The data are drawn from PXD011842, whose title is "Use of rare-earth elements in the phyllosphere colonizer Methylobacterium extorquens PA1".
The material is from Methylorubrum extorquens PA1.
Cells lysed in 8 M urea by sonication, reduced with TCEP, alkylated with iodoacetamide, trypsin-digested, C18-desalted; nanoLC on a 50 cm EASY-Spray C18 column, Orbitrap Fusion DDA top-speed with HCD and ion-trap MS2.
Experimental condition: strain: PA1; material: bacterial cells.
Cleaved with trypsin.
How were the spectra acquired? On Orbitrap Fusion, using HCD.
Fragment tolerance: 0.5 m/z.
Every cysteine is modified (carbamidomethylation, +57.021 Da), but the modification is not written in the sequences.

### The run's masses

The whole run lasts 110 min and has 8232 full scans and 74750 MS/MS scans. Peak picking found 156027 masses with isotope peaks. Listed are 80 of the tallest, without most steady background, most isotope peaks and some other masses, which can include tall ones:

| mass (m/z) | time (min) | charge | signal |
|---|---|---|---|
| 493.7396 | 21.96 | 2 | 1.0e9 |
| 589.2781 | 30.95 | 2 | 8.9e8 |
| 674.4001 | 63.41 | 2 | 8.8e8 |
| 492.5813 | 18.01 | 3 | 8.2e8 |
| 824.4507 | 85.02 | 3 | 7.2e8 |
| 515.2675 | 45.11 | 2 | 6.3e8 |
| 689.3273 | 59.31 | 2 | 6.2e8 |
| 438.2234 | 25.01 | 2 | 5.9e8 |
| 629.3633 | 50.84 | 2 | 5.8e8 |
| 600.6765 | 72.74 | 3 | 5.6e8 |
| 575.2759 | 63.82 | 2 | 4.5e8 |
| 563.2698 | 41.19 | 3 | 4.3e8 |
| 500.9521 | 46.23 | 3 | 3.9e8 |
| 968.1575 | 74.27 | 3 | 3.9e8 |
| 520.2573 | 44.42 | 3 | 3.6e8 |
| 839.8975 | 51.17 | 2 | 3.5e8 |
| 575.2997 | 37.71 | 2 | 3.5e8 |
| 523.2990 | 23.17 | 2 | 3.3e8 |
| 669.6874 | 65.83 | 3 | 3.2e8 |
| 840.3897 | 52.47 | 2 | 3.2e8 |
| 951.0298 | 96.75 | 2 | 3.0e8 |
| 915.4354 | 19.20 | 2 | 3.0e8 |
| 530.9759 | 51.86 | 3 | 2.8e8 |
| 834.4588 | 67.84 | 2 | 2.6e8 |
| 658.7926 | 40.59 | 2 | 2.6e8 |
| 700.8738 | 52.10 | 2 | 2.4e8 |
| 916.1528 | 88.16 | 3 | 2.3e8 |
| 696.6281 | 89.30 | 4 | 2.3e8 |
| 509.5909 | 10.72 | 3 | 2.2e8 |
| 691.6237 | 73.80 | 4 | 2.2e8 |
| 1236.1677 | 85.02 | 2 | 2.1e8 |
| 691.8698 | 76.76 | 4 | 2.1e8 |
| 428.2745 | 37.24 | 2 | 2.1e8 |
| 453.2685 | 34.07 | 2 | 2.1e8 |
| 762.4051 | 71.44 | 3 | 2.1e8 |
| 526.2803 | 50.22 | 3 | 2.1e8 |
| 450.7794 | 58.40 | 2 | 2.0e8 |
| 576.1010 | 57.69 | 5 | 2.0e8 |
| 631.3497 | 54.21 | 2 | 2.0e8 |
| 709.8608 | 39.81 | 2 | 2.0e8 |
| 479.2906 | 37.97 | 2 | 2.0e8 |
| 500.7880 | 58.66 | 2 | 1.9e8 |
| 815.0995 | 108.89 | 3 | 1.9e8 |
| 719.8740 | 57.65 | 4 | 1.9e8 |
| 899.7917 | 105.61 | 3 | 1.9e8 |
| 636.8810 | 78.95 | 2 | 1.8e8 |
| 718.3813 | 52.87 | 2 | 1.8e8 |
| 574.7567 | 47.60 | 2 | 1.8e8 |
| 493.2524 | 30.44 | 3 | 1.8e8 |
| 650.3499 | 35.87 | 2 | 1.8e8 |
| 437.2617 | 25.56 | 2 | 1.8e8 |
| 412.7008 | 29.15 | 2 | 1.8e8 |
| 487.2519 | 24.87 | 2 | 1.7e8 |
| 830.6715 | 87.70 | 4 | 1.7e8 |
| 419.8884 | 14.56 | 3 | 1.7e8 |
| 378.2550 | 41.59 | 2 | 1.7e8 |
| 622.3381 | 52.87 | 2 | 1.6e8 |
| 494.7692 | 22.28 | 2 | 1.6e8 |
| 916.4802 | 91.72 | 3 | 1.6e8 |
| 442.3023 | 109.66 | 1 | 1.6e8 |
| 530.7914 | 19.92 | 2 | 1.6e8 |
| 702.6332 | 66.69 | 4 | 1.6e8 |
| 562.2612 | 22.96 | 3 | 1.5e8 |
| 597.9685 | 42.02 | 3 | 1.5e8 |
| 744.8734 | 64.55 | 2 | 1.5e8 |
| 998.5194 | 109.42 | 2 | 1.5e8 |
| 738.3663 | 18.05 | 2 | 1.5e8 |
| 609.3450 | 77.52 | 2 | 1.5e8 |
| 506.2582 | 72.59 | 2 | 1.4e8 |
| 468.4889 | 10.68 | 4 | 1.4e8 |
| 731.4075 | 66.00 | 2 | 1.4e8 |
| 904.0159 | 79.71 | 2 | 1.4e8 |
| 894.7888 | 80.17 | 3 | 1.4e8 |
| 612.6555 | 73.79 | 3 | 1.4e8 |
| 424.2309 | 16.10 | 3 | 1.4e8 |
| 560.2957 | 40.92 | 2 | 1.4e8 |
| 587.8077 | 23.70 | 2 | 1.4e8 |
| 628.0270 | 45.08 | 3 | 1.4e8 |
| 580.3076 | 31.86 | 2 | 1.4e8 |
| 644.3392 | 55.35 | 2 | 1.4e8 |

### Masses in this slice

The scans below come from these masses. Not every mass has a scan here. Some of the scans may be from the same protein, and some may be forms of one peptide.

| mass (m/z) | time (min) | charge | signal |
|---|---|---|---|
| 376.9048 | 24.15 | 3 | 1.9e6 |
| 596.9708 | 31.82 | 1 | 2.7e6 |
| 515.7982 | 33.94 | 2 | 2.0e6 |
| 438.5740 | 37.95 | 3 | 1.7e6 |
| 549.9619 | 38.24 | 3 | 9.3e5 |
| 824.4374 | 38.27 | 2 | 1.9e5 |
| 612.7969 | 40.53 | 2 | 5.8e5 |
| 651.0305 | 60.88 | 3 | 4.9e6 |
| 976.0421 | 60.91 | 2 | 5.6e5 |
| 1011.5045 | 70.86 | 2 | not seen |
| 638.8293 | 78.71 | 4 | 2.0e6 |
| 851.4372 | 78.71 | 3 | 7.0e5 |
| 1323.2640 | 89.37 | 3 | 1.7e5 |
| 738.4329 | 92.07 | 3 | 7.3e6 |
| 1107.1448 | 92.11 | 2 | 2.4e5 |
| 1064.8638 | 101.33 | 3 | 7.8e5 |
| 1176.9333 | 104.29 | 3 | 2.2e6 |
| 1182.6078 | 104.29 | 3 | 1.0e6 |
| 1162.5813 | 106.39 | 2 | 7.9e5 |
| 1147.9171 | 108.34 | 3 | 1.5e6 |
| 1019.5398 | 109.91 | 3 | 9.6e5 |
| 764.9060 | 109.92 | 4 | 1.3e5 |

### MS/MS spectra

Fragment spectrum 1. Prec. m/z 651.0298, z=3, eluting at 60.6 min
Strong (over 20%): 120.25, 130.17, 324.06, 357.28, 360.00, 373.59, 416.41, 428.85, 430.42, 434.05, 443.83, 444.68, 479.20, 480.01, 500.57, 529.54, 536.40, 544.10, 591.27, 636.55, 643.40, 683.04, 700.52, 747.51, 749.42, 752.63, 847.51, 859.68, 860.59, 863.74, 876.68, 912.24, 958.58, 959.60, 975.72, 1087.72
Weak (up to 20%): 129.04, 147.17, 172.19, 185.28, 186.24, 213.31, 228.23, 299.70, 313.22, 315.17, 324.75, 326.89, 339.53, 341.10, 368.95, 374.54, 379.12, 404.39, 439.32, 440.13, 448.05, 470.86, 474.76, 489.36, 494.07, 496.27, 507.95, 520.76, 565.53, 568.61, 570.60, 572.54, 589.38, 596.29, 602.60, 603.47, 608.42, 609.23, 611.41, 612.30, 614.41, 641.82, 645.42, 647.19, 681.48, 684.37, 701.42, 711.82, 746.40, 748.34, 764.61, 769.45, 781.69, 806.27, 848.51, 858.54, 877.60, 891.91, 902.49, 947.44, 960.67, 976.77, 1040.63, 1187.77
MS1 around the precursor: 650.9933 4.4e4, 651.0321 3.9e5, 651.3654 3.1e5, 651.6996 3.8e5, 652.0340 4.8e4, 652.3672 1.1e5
Possible sequences: {"QAGTLHGVIVQFGGQTPLK": 0.99}
Source protein: Carbamoyl phosphate synthase large chain (carB, A0AAX3WIG1, Methylorubrum extorquens)
Annotation: {"Imm-F": 120.25, "y1": 147.17, "a2": 172.19, "y3": 357.28, "b9-H2O²⁺": 430.42, "b9²⁺": 439.32, "b6": 608.42, "y6": 643.40, "p-H2O³⁺": 645.42, "y7": 700.52, "y7 isotope": 701.42, "b15²⁺": 747.51, "b8": 764.61, "y8": 847.51, "y8 isotope": 848.51, "y17²⁺": 876.68, "y18²⁺": 912.24, "y9": 975.72, "y11": 1187.77}

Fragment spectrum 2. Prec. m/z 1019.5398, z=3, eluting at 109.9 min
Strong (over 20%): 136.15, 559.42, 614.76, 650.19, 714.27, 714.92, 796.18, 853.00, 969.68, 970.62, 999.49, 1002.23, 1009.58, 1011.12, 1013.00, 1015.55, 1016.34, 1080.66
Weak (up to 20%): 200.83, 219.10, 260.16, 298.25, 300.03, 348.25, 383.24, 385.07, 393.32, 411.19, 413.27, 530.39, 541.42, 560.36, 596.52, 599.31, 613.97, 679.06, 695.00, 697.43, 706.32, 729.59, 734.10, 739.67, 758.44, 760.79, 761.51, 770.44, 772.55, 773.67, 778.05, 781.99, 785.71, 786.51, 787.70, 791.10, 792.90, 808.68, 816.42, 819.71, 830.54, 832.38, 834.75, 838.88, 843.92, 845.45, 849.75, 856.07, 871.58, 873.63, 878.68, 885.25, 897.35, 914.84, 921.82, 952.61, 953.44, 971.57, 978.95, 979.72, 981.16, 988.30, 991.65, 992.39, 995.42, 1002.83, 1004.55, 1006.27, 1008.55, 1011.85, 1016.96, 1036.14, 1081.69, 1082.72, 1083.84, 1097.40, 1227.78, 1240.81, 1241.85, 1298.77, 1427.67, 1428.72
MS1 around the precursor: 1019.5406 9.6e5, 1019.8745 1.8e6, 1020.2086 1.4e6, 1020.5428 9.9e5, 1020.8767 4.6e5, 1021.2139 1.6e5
Possible sequences: {"AMAIIHDEAQFAEYLLGTLPSLIPSDIK": 0.90}
Source protein: Carbamoyl phosphate synthase large chain (carB, A0AAX3WIG1, Methylorubrum extorquens)
Annotation: {"Imm-Y": 136.15, "y2": 260.16, "y7²⁺": 393.32, "y5": 559.42, "y5 isotope": 560.36, "b12²⁺": 650.19, "b13²⁺": 714.27, "y14²⁺": 734.10, "y7": 785.71, "b14²⁺": 796.18, "y9": 969.68, "y9 isotope": 970.62, "b18²⁺": 988.30, "b10": 1080.66, "b10 isotope": 1081.69, "b11": 1227.78, "y12": 1240.81, "y12 isotope": 1241.85, "b12": 1298.77, "b13": 1427.67, "b13 isotope": 1428.72}

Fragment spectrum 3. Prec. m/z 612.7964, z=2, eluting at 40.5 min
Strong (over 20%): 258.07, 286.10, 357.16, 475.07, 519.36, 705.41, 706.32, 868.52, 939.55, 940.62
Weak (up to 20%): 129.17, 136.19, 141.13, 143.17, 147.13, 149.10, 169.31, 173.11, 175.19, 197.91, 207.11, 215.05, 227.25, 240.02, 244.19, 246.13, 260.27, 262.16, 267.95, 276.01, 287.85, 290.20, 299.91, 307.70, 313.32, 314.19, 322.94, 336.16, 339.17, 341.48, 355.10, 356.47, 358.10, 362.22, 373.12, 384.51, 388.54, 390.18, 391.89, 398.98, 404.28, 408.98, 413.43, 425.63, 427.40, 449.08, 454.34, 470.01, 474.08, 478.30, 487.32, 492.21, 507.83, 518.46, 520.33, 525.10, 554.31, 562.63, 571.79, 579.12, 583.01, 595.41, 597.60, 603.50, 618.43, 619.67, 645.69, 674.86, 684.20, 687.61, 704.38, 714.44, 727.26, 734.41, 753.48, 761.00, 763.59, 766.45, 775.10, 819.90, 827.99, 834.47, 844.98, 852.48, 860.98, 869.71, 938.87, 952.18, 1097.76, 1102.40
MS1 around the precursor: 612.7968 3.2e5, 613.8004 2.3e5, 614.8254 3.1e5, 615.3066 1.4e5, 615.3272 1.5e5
Possible sequences: {"N[Deamidated]GIAYSVEQSR": 0.98}
Source protein: Carbamoyl phosphate synthase large chain (carB, A0AAX3WIG1, Methylorubrum extorquens)
Annotation: {"Imm-Y": 136.19, "b2": 173.11, "y1": 175.19, "y2-H2O": 244.19, "y2": 262.16, "b3": 286.10, "b4-H2O": 339.17, "b4": 357.16, "y3": 390.18, "y4": 519.36, "y5": 618.43, "y6": 705.41, "y7": 868.52, "y7 isotope": 869.71, "y8": 939.55, "y8 isotope": 940.62}

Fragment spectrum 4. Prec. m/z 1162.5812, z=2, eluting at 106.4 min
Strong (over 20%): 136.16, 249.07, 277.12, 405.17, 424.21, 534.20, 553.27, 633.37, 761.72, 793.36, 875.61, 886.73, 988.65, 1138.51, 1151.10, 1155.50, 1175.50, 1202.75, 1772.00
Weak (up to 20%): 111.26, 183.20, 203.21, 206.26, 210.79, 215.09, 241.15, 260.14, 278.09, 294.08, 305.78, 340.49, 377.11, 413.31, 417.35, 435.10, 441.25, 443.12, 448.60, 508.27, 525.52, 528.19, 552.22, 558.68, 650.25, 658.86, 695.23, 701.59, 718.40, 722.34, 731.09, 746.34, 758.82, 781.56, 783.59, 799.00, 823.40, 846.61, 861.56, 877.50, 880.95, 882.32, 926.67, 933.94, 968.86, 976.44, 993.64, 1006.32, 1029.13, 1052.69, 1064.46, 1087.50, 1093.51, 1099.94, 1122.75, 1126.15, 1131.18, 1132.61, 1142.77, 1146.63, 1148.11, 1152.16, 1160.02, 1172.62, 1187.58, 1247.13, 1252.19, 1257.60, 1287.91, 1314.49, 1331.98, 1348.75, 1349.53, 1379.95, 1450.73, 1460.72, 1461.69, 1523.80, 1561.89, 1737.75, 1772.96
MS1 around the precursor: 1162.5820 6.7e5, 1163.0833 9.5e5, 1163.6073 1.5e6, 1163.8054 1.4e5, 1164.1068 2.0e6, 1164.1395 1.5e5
Possible sequences: {"LYFEPLTEEDVLEIVETER": 0.99}
Source protein: Carbamoyl phosphate synthase large chain (carB, A0AAX3WIG1, Methylorubrum extorquens)
Annotation: {"Imm-Y": 136.16, "a2": 249.07, "b2": 277.12, "y3": 405.17, "b3": 424.21, "y4": 534.20, "b4": 553.27, "y5": 633.37, "b5": 650.25, "y12²⁺": 731.09, "y6": 746.34, "y13²⁺": 781.56, "b7-H2O": 846.61, "y7": 875.61, "y15²⁺": 886.73, "y8": 988.65, "b8": 993.64, "y9": 1087.50, "b9": 1122.75, "y10": 1202.75, "y12": 1460.72, "y13": 1561.89, "y15": 1772.00}

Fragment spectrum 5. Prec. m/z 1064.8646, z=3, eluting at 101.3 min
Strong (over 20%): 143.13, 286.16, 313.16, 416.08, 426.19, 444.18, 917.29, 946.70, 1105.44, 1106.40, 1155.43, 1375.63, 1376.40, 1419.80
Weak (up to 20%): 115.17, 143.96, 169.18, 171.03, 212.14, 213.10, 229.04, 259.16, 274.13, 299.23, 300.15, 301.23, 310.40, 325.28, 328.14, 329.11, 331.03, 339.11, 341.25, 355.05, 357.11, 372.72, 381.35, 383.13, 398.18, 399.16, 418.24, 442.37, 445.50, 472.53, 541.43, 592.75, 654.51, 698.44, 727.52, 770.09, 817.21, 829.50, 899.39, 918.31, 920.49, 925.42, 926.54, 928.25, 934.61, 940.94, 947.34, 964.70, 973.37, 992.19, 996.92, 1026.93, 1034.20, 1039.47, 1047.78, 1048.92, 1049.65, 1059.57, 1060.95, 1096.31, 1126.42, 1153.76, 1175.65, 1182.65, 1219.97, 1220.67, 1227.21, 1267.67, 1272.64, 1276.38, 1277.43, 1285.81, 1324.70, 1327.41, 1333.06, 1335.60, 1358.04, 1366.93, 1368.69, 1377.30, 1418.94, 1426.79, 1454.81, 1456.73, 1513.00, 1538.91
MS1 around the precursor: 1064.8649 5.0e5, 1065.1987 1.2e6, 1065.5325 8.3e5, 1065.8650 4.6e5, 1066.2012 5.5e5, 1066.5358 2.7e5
Possible sequences: {"GIDASPTNEVLIEESVLGWKEYEMEVVR": 0.99}
Source protein: Carbamoyl phosphate synthase large chain (carB, A0AAX3WIG1, Methylorubrum extorquens)
Annotation: {"a2": 143.13, "b2": 171.03, "y2": 274.13, "b3": 286.16, "a4": 329.11, "b4-H2O": 339.11, "b4": 357.11, "a5": 416.08, "b5-H2O": 426.19, "b5": 444.18, "y23³⁺": 917.29, "y7": 925.42, "y16²⁺": 992.19, "b19-H2O²⁺": 996.92, "y17²⁺": 1048.92, "y18²⁺": 1105.44, "y9 or a12": 1182.65, "y21²⁺": 1276.38, "y10": 1368.69, "y23²⁺": 1375.63, "y24²⁺": 1418.94, "y12": 1538.91}

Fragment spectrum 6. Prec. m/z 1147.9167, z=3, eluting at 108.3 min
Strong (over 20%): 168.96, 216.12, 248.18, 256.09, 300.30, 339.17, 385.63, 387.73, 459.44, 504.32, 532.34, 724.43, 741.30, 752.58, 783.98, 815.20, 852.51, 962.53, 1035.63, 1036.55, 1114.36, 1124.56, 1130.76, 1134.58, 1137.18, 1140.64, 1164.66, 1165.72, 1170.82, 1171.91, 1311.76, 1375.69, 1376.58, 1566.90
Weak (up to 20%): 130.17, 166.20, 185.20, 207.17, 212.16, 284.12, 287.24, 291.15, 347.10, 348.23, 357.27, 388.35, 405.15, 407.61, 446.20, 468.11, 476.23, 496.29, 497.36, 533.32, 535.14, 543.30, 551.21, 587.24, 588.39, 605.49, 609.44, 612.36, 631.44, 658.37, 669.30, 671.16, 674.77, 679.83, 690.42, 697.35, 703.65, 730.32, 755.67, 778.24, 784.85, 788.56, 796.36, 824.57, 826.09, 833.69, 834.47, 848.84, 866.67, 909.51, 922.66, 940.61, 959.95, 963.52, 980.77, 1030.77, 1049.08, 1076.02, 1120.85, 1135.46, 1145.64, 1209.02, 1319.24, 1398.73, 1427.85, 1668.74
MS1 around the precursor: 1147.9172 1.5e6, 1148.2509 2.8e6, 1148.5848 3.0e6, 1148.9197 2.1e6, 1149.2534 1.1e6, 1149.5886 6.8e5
Possible sequences: {"LAVGYTLDEIANDITGGATPASFEPTIDYVVTK": 0.99}
Source protein: Carbamoyl phosphate synthase large chain (carB, A0AAX3WIG1, Methylorubrum extorquens)
Annotation: {"y1-NH3": 130.17, "b2": 185.20, "y2": 248.18, "y4": 446.20, "b5": 504.32, "b6": 605.49, "y5": 609.44, "a7": 690.42, "y6": 724.43, "y14²⁺": 783.98, "y15²⁺": 834.47, "b17²⁺": 852.51, "b9": 962.53, "b9 isotope": 963.52, "y9": 1035.63, "y9 isotope": 1036.55, "b23-H2O²⁺": 1130.76, "y10": 1164.66, "y10 isotope": 1165.72, "y11": 1311.76, "b13": 1375.69, "b13 isotope": 1376.58, "y12": 1398.73, "y14": 1566.90}

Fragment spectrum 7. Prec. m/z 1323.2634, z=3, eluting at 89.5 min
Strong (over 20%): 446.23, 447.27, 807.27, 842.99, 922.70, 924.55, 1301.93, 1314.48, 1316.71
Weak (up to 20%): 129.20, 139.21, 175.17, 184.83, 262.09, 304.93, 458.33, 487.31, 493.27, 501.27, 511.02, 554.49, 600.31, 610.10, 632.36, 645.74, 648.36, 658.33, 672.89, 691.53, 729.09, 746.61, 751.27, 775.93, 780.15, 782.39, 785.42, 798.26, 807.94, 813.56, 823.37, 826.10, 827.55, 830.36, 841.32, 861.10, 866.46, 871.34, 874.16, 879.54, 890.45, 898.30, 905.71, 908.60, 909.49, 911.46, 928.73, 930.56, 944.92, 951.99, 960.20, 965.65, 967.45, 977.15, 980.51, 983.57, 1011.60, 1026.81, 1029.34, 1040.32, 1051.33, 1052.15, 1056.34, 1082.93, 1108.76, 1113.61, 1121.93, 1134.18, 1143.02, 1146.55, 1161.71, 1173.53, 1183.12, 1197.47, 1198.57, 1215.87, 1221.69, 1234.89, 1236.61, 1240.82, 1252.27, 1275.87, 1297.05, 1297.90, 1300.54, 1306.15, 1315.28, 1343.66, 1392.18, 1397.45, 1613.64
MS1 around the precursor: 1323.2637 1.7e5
Possible sequences: {"IDTCAAEFKAPTAYMYSTYVAPFAGQTSDEAYPSDK at M+1": 0.70}
Source protein: Carbamoyl phosphate synthase large chain (carB, A0AAX3WIG1, Methylorubrum extorquens), if the peptide is right
Annotation: {"y1-H2O": 129.20, "y3²⁺": 175.17, "y2": 262.09, "y4": 446.23, "y4 isotope": 447.27, "b10²⁺": 554.49, "b6": 632.36, "b8-H2O": 890.45, "y8": 924.55, "b18²⁺ or y9": 1011.60, "b23²⁺": 1300.54, "p-H2O³⁺": 1316.71}

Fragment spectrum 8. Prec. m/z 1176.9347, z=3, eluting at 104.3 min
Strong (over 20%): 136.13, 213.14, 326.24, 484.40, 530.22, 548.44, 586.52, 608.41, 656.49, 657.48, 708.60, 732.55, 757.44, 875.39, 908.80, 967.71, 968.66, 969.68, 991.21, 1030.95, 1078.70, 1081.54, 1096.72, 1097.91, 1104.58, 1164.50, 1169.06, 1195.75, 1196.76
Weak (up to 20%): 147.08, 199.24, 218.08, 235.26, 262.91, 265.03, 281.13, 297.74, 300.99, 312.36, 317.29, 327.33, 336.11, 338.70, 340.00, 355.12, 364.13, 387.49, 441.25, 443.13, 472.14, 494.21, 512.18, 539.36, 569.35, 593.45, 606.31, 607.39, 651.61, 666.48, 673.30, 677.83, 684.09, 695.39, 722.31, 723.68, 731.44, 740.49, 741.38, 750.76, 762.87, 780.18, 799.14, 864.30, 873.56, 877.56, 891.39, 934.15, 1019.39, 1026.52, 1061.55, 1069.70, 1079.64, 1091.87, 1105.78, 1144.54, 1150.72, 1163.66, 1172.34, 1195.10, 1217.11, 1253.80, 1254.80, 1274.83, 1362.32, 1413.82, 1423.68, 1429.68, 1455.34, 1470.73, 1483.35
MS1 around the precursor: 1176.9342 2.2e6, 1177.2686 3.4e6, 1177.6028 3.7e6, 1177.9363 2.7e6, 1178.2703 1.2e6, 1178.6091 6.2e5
Possible sequences: {"IVLVNSNPATIMTDPDMADATYVEPITPEIVAK": 0.90}
Source protein: Carbamoyl phosphate synthase large chain (carB, A0AAX3WIG1, Methylorubrum extorquens)
Annotation: {"Imm-Y": 136.13, "y1": 147.08, "b2": 213.14, "y3": 317.29, "b3": 326.24, "y9²⁺": 484.40, "b5": 539.36, "b6-H2O": 608.41, "y6": 656.49, "b7": 740.49, "b7 isotope": 741.38, "y7": 757.44, "y9": 967.71, "y19²⁺": 1030.95, "y10-H2O": 1078.70, "y10": 1096.72, "y10 isotope": 1097.91, "y11": 1195.75, "y11 isotope": 1196.76, "b23²⁺": 1217.11, "b12": 1253.80}

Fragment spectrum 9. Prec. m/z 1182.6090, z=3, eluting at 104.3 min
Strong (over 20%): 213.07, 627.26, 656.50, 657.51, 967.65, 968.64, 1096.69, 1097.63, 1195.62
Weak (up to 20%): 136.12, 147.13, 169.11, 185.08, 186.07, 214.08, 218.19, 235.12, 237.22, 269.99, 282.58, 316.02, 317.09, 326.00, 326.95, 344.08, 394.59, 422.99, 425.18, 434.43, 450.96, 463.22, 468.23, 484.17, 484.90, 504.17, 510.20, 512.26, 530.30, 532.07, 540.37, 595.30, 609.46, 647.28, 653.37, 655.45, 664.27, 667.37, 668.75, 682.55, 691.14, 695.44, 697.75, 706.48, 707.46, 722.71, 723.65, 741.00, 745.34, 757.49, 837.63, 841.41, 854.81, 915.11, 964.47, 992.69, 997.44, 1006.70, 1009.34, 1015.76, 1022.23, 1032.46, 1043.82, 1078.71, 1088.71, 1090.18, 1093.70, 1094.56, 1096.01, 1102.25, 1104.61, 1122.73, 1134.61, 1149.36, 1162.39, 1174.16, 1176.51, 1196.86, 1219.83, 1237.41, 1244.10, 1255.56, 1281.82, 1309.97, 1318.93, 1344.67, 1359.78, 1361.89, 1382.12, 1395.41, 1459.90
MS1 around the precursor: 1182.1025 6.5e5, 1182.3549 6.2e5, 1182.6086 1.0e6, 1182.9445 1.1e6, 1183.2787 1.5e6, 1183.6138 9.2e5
Possible sequences: {"IVLVNSNPATIMTDPDM[Oxidation]ADATYVEPITPEIVAK at M+1": 0.85, "IVLVNSNPATIM[Oxidation]TDPDMADATYVEPITPEIVAK at M+1": 0.05}
Localization is not certain.
Source protein: Carbamoyl phosphate synthase large chain (carB, A0AAX3WIG1, Methylorubrum extorquens)
Annotation (best match): {"Imm-Y": 136.12, "y1": 147.13, "a2": 185.08, "b2": 213.07, "y2": 218.19, "y3": 317.09, "b3": 326.00, "b4": 425.18, "y9²⁺": 484.17, "y6": 656.50, "y7": 757.49, "b16²⁺": 841.41, "b17²⁺": 915.11, "y9": 967.65, "y9 isotope": 968.64, "b20²⁺": 1043.82, "y20²⁺": 1096.01, "y10": 1096.69, "y10 isotope": 1097.63, "b11-H2O": 1104.61, "b11": 1122.73, "y11": 1195.62, "y24²⁺": 1318.93, "y13 or y27²⁺": 1459.90}

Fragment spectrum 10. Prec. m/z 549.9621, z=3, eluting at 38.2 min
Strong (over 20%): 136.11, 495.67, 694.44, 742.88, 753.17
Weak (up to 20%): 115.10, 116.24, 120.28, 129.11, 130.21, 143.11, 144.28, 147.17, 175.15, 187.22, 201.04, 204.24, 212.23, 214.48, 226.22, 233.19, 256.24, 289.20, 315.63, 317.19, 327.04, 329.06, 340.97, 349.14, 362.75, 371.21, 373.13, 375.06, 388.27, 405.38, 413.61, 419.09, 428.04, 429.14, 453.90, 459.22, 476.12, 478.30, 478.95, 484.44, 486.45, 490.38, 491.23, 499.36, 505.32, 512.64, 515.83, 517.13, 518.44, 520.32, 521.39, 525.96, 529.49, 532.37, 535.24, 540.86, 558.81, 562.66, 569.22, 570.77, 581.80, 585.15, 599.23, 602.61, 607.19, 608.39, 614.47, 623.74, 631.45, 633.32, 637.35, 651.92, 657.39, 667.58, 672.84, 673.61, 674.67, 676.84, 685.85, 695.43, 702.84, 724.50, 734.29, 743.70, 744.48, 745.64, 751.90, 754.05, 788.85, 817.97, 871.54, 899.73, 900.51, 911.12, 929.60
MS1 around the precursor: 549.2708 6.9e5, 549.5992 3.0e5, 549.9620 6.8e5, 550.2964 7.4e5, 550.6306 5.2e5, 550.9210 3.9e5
Possible sequences: {"YPNDKTGQINTVLGK": 0.99}
Source protein: Carbamoyl phosphate synthase large chain (carB, A0AAX3WIG1, Methylorubrum extorquens)
Annotation: {"y1-H2O": 129.11, "Imm-Y": 136.11, "y1": 147.17, "y2": 204.24, "a2": 233.19, "y3": 317.19, "y7²⁺": 373.13, "y14³⁺": 495.67, "y5-H2O": 499.36, "y10²⁺": 515.83, "y6": 631.45, "y13²⁺": 694.44, "y14²⁺": 742.88, "y7": 744.48, "y9": 929.60}

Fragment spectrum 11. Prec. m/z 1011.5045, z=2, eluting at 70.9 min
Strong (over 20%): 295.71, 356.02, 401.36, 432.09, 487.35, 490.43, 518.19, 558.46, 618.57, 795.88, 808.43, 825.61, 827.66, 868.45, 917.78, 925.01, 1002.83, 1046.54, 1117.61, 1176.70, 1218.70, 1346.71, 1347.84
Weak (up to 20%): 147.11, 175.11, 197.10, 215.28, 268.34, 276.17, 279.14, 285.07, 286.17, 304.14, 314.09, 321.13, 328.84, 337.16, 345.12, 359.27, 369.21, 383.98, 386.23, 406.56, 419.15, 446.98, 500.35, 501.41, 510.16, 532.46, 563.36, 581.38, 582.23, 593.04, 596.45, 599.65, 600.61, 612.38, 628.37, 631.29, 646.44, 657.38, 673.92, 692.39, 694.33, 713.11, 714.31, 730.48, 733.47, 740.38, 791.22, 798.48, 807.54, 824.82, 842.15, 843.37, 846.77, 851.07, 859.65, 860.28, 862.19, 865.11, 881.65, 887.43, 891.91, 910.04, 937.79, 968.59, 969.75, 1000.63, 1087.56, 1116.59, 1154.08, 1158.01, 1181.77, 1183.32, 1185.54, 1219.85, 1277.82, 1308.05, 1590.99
Possible sequences: {"FGVQMIGATAEAIDKAEDR": 0.99}
Source protein: Carbamoyl phosphate synthase large chain (carB, A0AAX3WIG1, Methylorubrum extorquens)
Annotation: {"y1": 175.11, "a3": 276.17, "b3-H2O": 286.17, "b3": 304.14, "y3": 419.15, "y4": 490.43, "b5": 563.36, "y13²⁺": 673.92, "y14²⁺": 730.48, "y6 or b7": 733.47, "p-H2O²⁺": 1002.83, "y9": 1046.54, "b11-H2O": 1087.56, "y10": 1117.61, "b12": 1176.70, "y11": 1218.70, "y11 isotope": 1219.85, "y13": 1346.71, "y13 isotope": 1347.84, "y15": 1590.99}

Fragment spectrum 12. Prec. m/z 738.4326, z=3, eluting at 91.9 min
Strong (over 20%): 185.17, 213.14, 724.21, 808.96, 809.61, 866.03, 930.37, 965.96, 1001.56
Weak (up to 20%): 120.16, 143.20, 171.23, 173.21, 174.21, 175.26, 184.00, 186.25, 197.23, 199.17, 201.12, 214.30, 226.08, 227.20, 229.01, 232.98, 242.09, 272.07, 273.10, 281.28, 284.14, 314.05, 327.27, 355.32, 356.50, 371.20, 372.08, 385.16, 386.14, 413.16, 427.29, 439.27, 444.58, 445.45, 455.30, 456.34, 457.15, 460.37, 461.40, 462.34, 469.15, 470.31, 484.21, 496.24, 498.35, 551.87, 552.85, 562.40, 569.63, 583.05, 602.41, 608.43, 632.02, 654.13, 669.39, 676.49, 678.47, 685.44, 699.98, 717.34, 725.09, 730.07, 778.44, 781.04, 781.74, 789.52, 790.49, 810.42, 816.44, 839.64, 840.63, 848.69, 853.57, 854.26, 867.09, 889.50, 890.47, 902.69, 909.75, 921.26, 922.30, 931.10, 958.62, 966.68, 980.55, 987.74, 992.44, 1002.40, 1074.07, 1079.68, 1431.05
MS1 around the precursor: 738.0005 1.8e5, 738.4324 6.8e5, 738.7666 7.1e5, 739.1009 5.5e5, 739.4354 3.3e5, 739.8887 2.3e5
Possible sequences: {"LVAAELGLPFVVRPSYVLGGR": 0.99}
Source protein: Carbamoyl phosphate synthase large chain (carB, A0AAX3WIG1, Methylorubrum extorquens)
Annotation: {"y1": 175.26, "a2": 185.17, "b2": 213.14, "y3-NH3": 272.07, "b3": 284.14, "b4": 355.32, "y4-NH3": 385.16, "y13²⁺": 724.21, "y15²⁺": 808.96, "y17²⁺": 930.37, "y18²⁺": 965.96, "y19²⁺": 1001.56}

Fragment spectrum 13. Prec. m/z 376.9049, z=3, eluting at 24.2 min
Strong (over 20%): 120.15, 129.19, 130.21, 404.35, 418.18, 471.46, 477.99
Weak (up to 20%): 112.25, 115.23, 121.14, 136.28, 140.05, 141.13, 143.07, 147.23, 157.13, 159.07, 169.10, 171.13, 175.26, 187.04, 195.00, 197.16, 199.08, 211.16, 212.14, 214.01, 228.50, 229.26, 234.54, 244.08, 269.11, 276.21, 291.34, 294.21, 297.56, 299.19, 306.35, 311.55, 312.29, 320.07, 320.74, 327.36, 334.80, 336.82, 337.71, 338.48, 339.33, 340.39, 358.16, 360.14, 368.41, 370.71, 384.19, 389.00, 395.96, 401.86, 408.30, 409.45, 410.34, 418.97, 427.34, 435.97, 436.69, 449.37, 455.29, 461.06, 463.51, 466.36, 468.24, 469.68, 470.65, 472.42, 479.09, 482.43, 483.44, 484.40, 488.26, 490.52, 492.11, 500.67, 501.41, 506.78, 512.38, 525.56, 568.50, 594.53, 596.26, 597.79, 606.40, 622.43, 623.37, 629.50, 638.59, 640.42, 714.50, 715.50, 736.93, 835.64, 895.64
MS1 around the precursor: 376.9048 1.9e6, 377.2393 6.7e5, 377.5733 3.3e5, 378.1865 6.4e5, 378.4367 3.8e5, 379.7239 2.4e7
Possible sequences: {"RGLGVRPVFK": 0.99}
Source protein: Carbamoyl phosphate synthase large chain (carB, A0AAX3WIG1, Methylorubrum extorquens)
Annotation: {"Imm-F": 120.15, "a1 or y1-H2O": 129.19, "y1": 147.23, "y2": 294.21, "b4": 384.19, "b8²⁺": 418.18, "y9-H2O²⁺": 477.99, "b9²⁺": 492.11, "b6-NH3": 622.43, "b6-NH3 isotope": 623.37}

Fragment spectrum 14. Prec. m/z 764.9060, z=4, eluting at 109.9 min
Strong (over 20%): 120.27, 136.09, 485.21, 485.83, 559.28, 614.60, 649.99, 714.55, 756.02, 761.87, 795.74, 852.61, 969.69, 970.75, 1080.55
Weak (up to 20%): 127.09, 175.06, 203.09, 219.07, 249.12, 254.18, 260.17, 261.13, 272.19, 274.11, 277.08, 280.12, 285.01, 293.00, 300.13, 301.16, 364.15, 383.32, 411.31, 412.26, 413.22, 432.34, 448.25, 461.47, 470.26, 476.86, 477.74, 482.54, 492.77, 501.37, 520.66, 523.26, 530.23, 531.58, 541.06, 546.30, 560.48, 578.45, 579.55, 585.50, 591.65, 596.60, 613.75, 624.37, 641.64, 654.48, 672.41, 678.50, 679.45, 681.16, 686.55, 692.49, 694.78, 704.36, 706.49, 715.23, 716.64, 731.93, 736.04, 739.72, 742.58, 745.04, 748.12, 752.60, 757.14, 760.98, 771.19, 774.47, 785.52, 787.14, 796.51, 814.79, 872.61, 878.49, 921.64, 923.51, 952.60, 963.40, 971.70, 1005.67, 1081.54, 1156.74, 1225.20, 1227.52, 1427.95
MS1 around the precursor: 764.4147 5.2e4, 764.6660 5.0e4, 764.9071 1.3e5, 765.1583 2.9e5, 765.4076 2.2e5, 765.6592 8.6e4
The same neutral mass as scan 2, at another charge and at about the same time. The peaks in common include that scan's b10, b11, b12²⁺, b13²⁺, y2, y5, y7 and y9.
Possible sequences: {"AMAIIHDEAQFAEYLLGTLPSLIPSDIK": 0.99}
Source protein: Carbamoyl phosphate synthase large chain (carB, A0AAX3WIG1, Methylorubrum extorquens)
Annotation: {"Imm-F": 120.27, "Imm-Y": 136.09, "a2": 175.06, "b2": 203.09, "y2": 260.17, "b3": 274.11, "y9²⁺": 485.21, "y5": 559.28, "b11²⁺": 614.60, "b12²⁺": 649.99, "y6": 672.41, "b13²⁺": 714.55, "y7": 785.52, "b15²⁺": 852.61, "y8": 872.61, "y9": 969.69, "y9 isotope": 970.75, "b10": 1080.55, "b10 isotope": 1081.54, "b11": 1227.52, "y26²⁺": 1427.95}

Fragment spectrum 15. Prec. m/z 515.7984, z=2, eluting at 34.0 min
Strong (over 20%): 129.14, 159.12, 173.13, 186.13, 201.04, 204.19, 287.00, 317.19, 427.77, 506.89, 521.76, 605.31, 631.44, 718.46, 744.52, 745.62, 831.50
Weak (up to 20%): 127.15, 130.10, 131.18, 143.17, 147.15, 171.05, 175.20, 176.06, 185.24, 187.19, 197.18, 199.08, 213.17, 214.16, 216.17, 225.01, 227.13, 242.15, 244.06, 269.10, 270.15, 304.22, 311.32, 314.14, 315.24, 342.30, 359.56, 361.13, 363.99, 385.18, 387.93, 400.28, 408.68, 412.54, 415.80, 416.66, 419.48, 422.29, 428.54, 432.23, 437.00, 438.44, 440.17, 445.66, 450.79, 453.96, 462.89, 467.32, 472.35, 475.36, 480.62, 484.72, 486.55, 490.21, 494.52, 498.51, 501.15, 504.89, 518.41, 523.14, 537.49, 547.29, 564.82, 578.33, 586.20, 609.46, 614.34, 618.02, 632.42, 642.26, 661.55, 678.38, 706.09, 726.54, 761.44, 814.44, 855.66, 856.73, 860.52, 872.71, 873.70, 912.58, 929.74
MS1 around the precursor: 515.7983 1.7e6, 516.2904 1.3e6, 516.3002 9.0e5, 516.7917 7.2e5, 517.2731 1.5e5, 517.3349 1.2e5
Relative to scan 10, this peptide measures about 617.28 Da lighter. Shared peaks include that scan's y1, y2, y3, y6 and y7.
Possible sequences: {"TGQINTVLGK": 0.99}
Source protein: Carbamoyl phosphate synthase large chain (carB, A0AAX3WIG1, Methylorubrum extorquens)
Annotation: {"y1-H2O": 129.14, "a2": 131.18, "y1": 147.15, "b2": 159.12, "y2-H2O": 186.13, "y2": 204.19, "b3-H2O": 269.10, "b3-NH3": 270.15, "y3": 317.19, "b4": 400.28, "p-H2O²⁺": 506.89, "y6": 631.44, "y6 isotope": 632.42, "y7-H2O": 726.54, "y7": 744.52, "y7 isotope": 745.62, "y8": 872.71, "y9-NH3": 912.58}

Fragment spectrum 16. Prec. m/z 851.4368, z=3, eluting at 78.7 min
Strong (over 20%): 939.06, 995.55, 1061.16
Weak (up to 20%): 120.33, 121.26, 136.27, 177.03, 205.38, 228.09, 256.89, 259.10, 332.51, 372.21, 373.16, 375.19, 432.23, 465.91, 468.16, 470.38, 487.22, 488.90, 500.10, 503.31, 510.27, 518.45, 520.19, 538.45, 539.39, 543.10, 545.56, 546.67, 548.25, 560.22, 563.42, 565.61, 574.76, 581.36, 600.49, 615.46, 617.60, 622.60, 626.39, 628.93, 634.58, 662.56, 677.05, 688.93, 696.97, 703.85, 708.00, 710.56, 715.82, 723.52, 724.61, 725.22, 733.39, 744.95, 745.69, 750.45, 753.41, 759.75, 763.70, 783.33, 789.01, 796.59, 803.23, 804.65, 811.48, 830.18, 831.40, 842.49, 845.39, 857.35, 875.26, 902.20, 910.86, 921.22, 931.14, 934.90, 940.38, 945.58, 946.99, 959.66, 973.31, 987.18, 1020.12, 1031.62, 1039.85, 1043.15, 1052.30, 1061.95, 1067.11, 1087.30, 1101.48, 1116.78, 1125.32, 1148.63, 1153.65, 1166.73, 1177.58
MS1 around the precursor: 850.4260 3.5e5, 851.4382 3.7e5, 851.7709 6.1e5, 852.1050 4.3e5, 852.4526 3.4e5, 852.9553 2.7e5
Compared with scan 11, this peptide measures about 530.29 Da heavier. The peaks in common include scan 11's b5. Moved by the same mass, divided by the ion's charge: that scan's y13²⁺ to 939.06 (y17²⁺ here), y14²⁺ to 995.55 (y18²⁺ here).
Possible sequences: {"FGVQMIGATAEAIDKAEDRNLFR": 0.99}
Source protein: Carbamoyl phosphate synthase large chain (carB, A0AAX3WIG1, Methylorubrum extorquens)
Annotation: {"b4": 432.23, "b5": 563.42, "y9²⁺": 574.76, "y11²⁺": 688.93, "y12²⁺": 724.61, "b7": 733.39, "y13²⁺": 789.01, "y15²⁺": 875.26, "y16²⁺": 910.86, "y17²⁺": 939.06, "y18²⁺": 995.55, "y19²⁺": 1061.16, "y9": 1148.63}

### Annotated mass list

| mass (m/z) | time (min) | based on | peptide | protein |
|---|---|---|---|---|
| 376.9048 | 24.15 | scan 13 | RGLGVRPVFK | carB |
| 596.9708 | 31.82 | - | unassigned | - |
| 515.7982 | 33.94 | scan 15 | TGQINTVLGK | carB |
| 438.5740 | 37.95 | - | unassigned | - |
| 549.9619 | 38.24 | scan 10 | YPNDKTGQINTVLGK | carB |
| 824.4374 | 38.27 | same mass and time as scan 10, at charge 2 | YPNDKTGQINTVLGK | carB |
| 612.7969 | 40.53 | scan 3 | N[Deamidated]GIAYSVEQSR | carB |
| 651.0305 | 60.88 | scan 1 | QAGTLHGVIVQFGGQTPLK | carB |
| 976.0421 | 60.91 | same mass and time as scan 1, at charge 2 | QAGTLHGVIVQFGGQTPLK | carB |
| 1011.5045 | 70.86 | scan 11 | FGVQMIGATAEAIDKAEDR | carB |
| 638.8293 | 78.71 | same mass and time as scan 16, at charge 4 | FGVQMIGATAEAIDKAEDRNLFR | carB |
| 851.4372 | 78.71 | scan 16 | FGVQMIGATAEAIDKAEDRNLFR | carB |
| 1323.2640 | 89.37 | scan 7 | IDTCAAEFKAPTAYMYSTYVAPFAGQTSDEAYPSDK at M+1 (uncertain) | carB, if the peptide is right |
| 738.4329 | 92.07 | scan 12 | LVAAELGLPFVVRPSYVLGGR | carB |
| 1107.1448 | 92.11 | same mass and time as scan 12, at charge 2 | LVAAELGLPFVVRPSYVLGGR | carB |
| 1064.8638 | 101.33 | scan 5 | GIDASPTNEVLIEESVLGWKEYEMEVVR | carB |
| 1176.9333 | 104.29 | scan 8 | IVLVNSNPATIMTDPDMADATYVEPITPEIVAK | carB |
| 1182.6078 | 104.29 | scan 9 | IVLVNSNPATIMTDPDM[Oxidation]ADATYVEPITPEIVAK at M+1 (site uncertain) | carB |
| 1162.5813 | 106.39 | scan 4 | LYFEPLTEEDVLEIVETER | carB |
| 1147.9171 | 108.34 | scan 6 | LAVGYTLDEIANDITGGATPASFEPTIDYVVTK | carB |
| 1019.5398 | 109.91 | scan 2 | AMAIIHDEAQFAEYLLGTLPSLIPSDIK | carB |
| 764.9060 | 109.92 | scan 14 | AMAIIHDEAQFAEYLLGTLPSLIPSDIK | carB |

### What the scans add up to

- Scans 1, 2, 3, 4, 5, 6, 8, 9, 10, 11, 12, 13, 14, 15 and 16: 13 peptides of Carbamoyl phosphate synthase large chain (carB, A0AAX3WIG1, Methylorubrum extorquens). These scans cover residues 44-76, 111-133, 249-276, 380-412, 573-582, 676-713, 756-815 and 818-832 of its 1157 residues. Scan 7 may belong here too.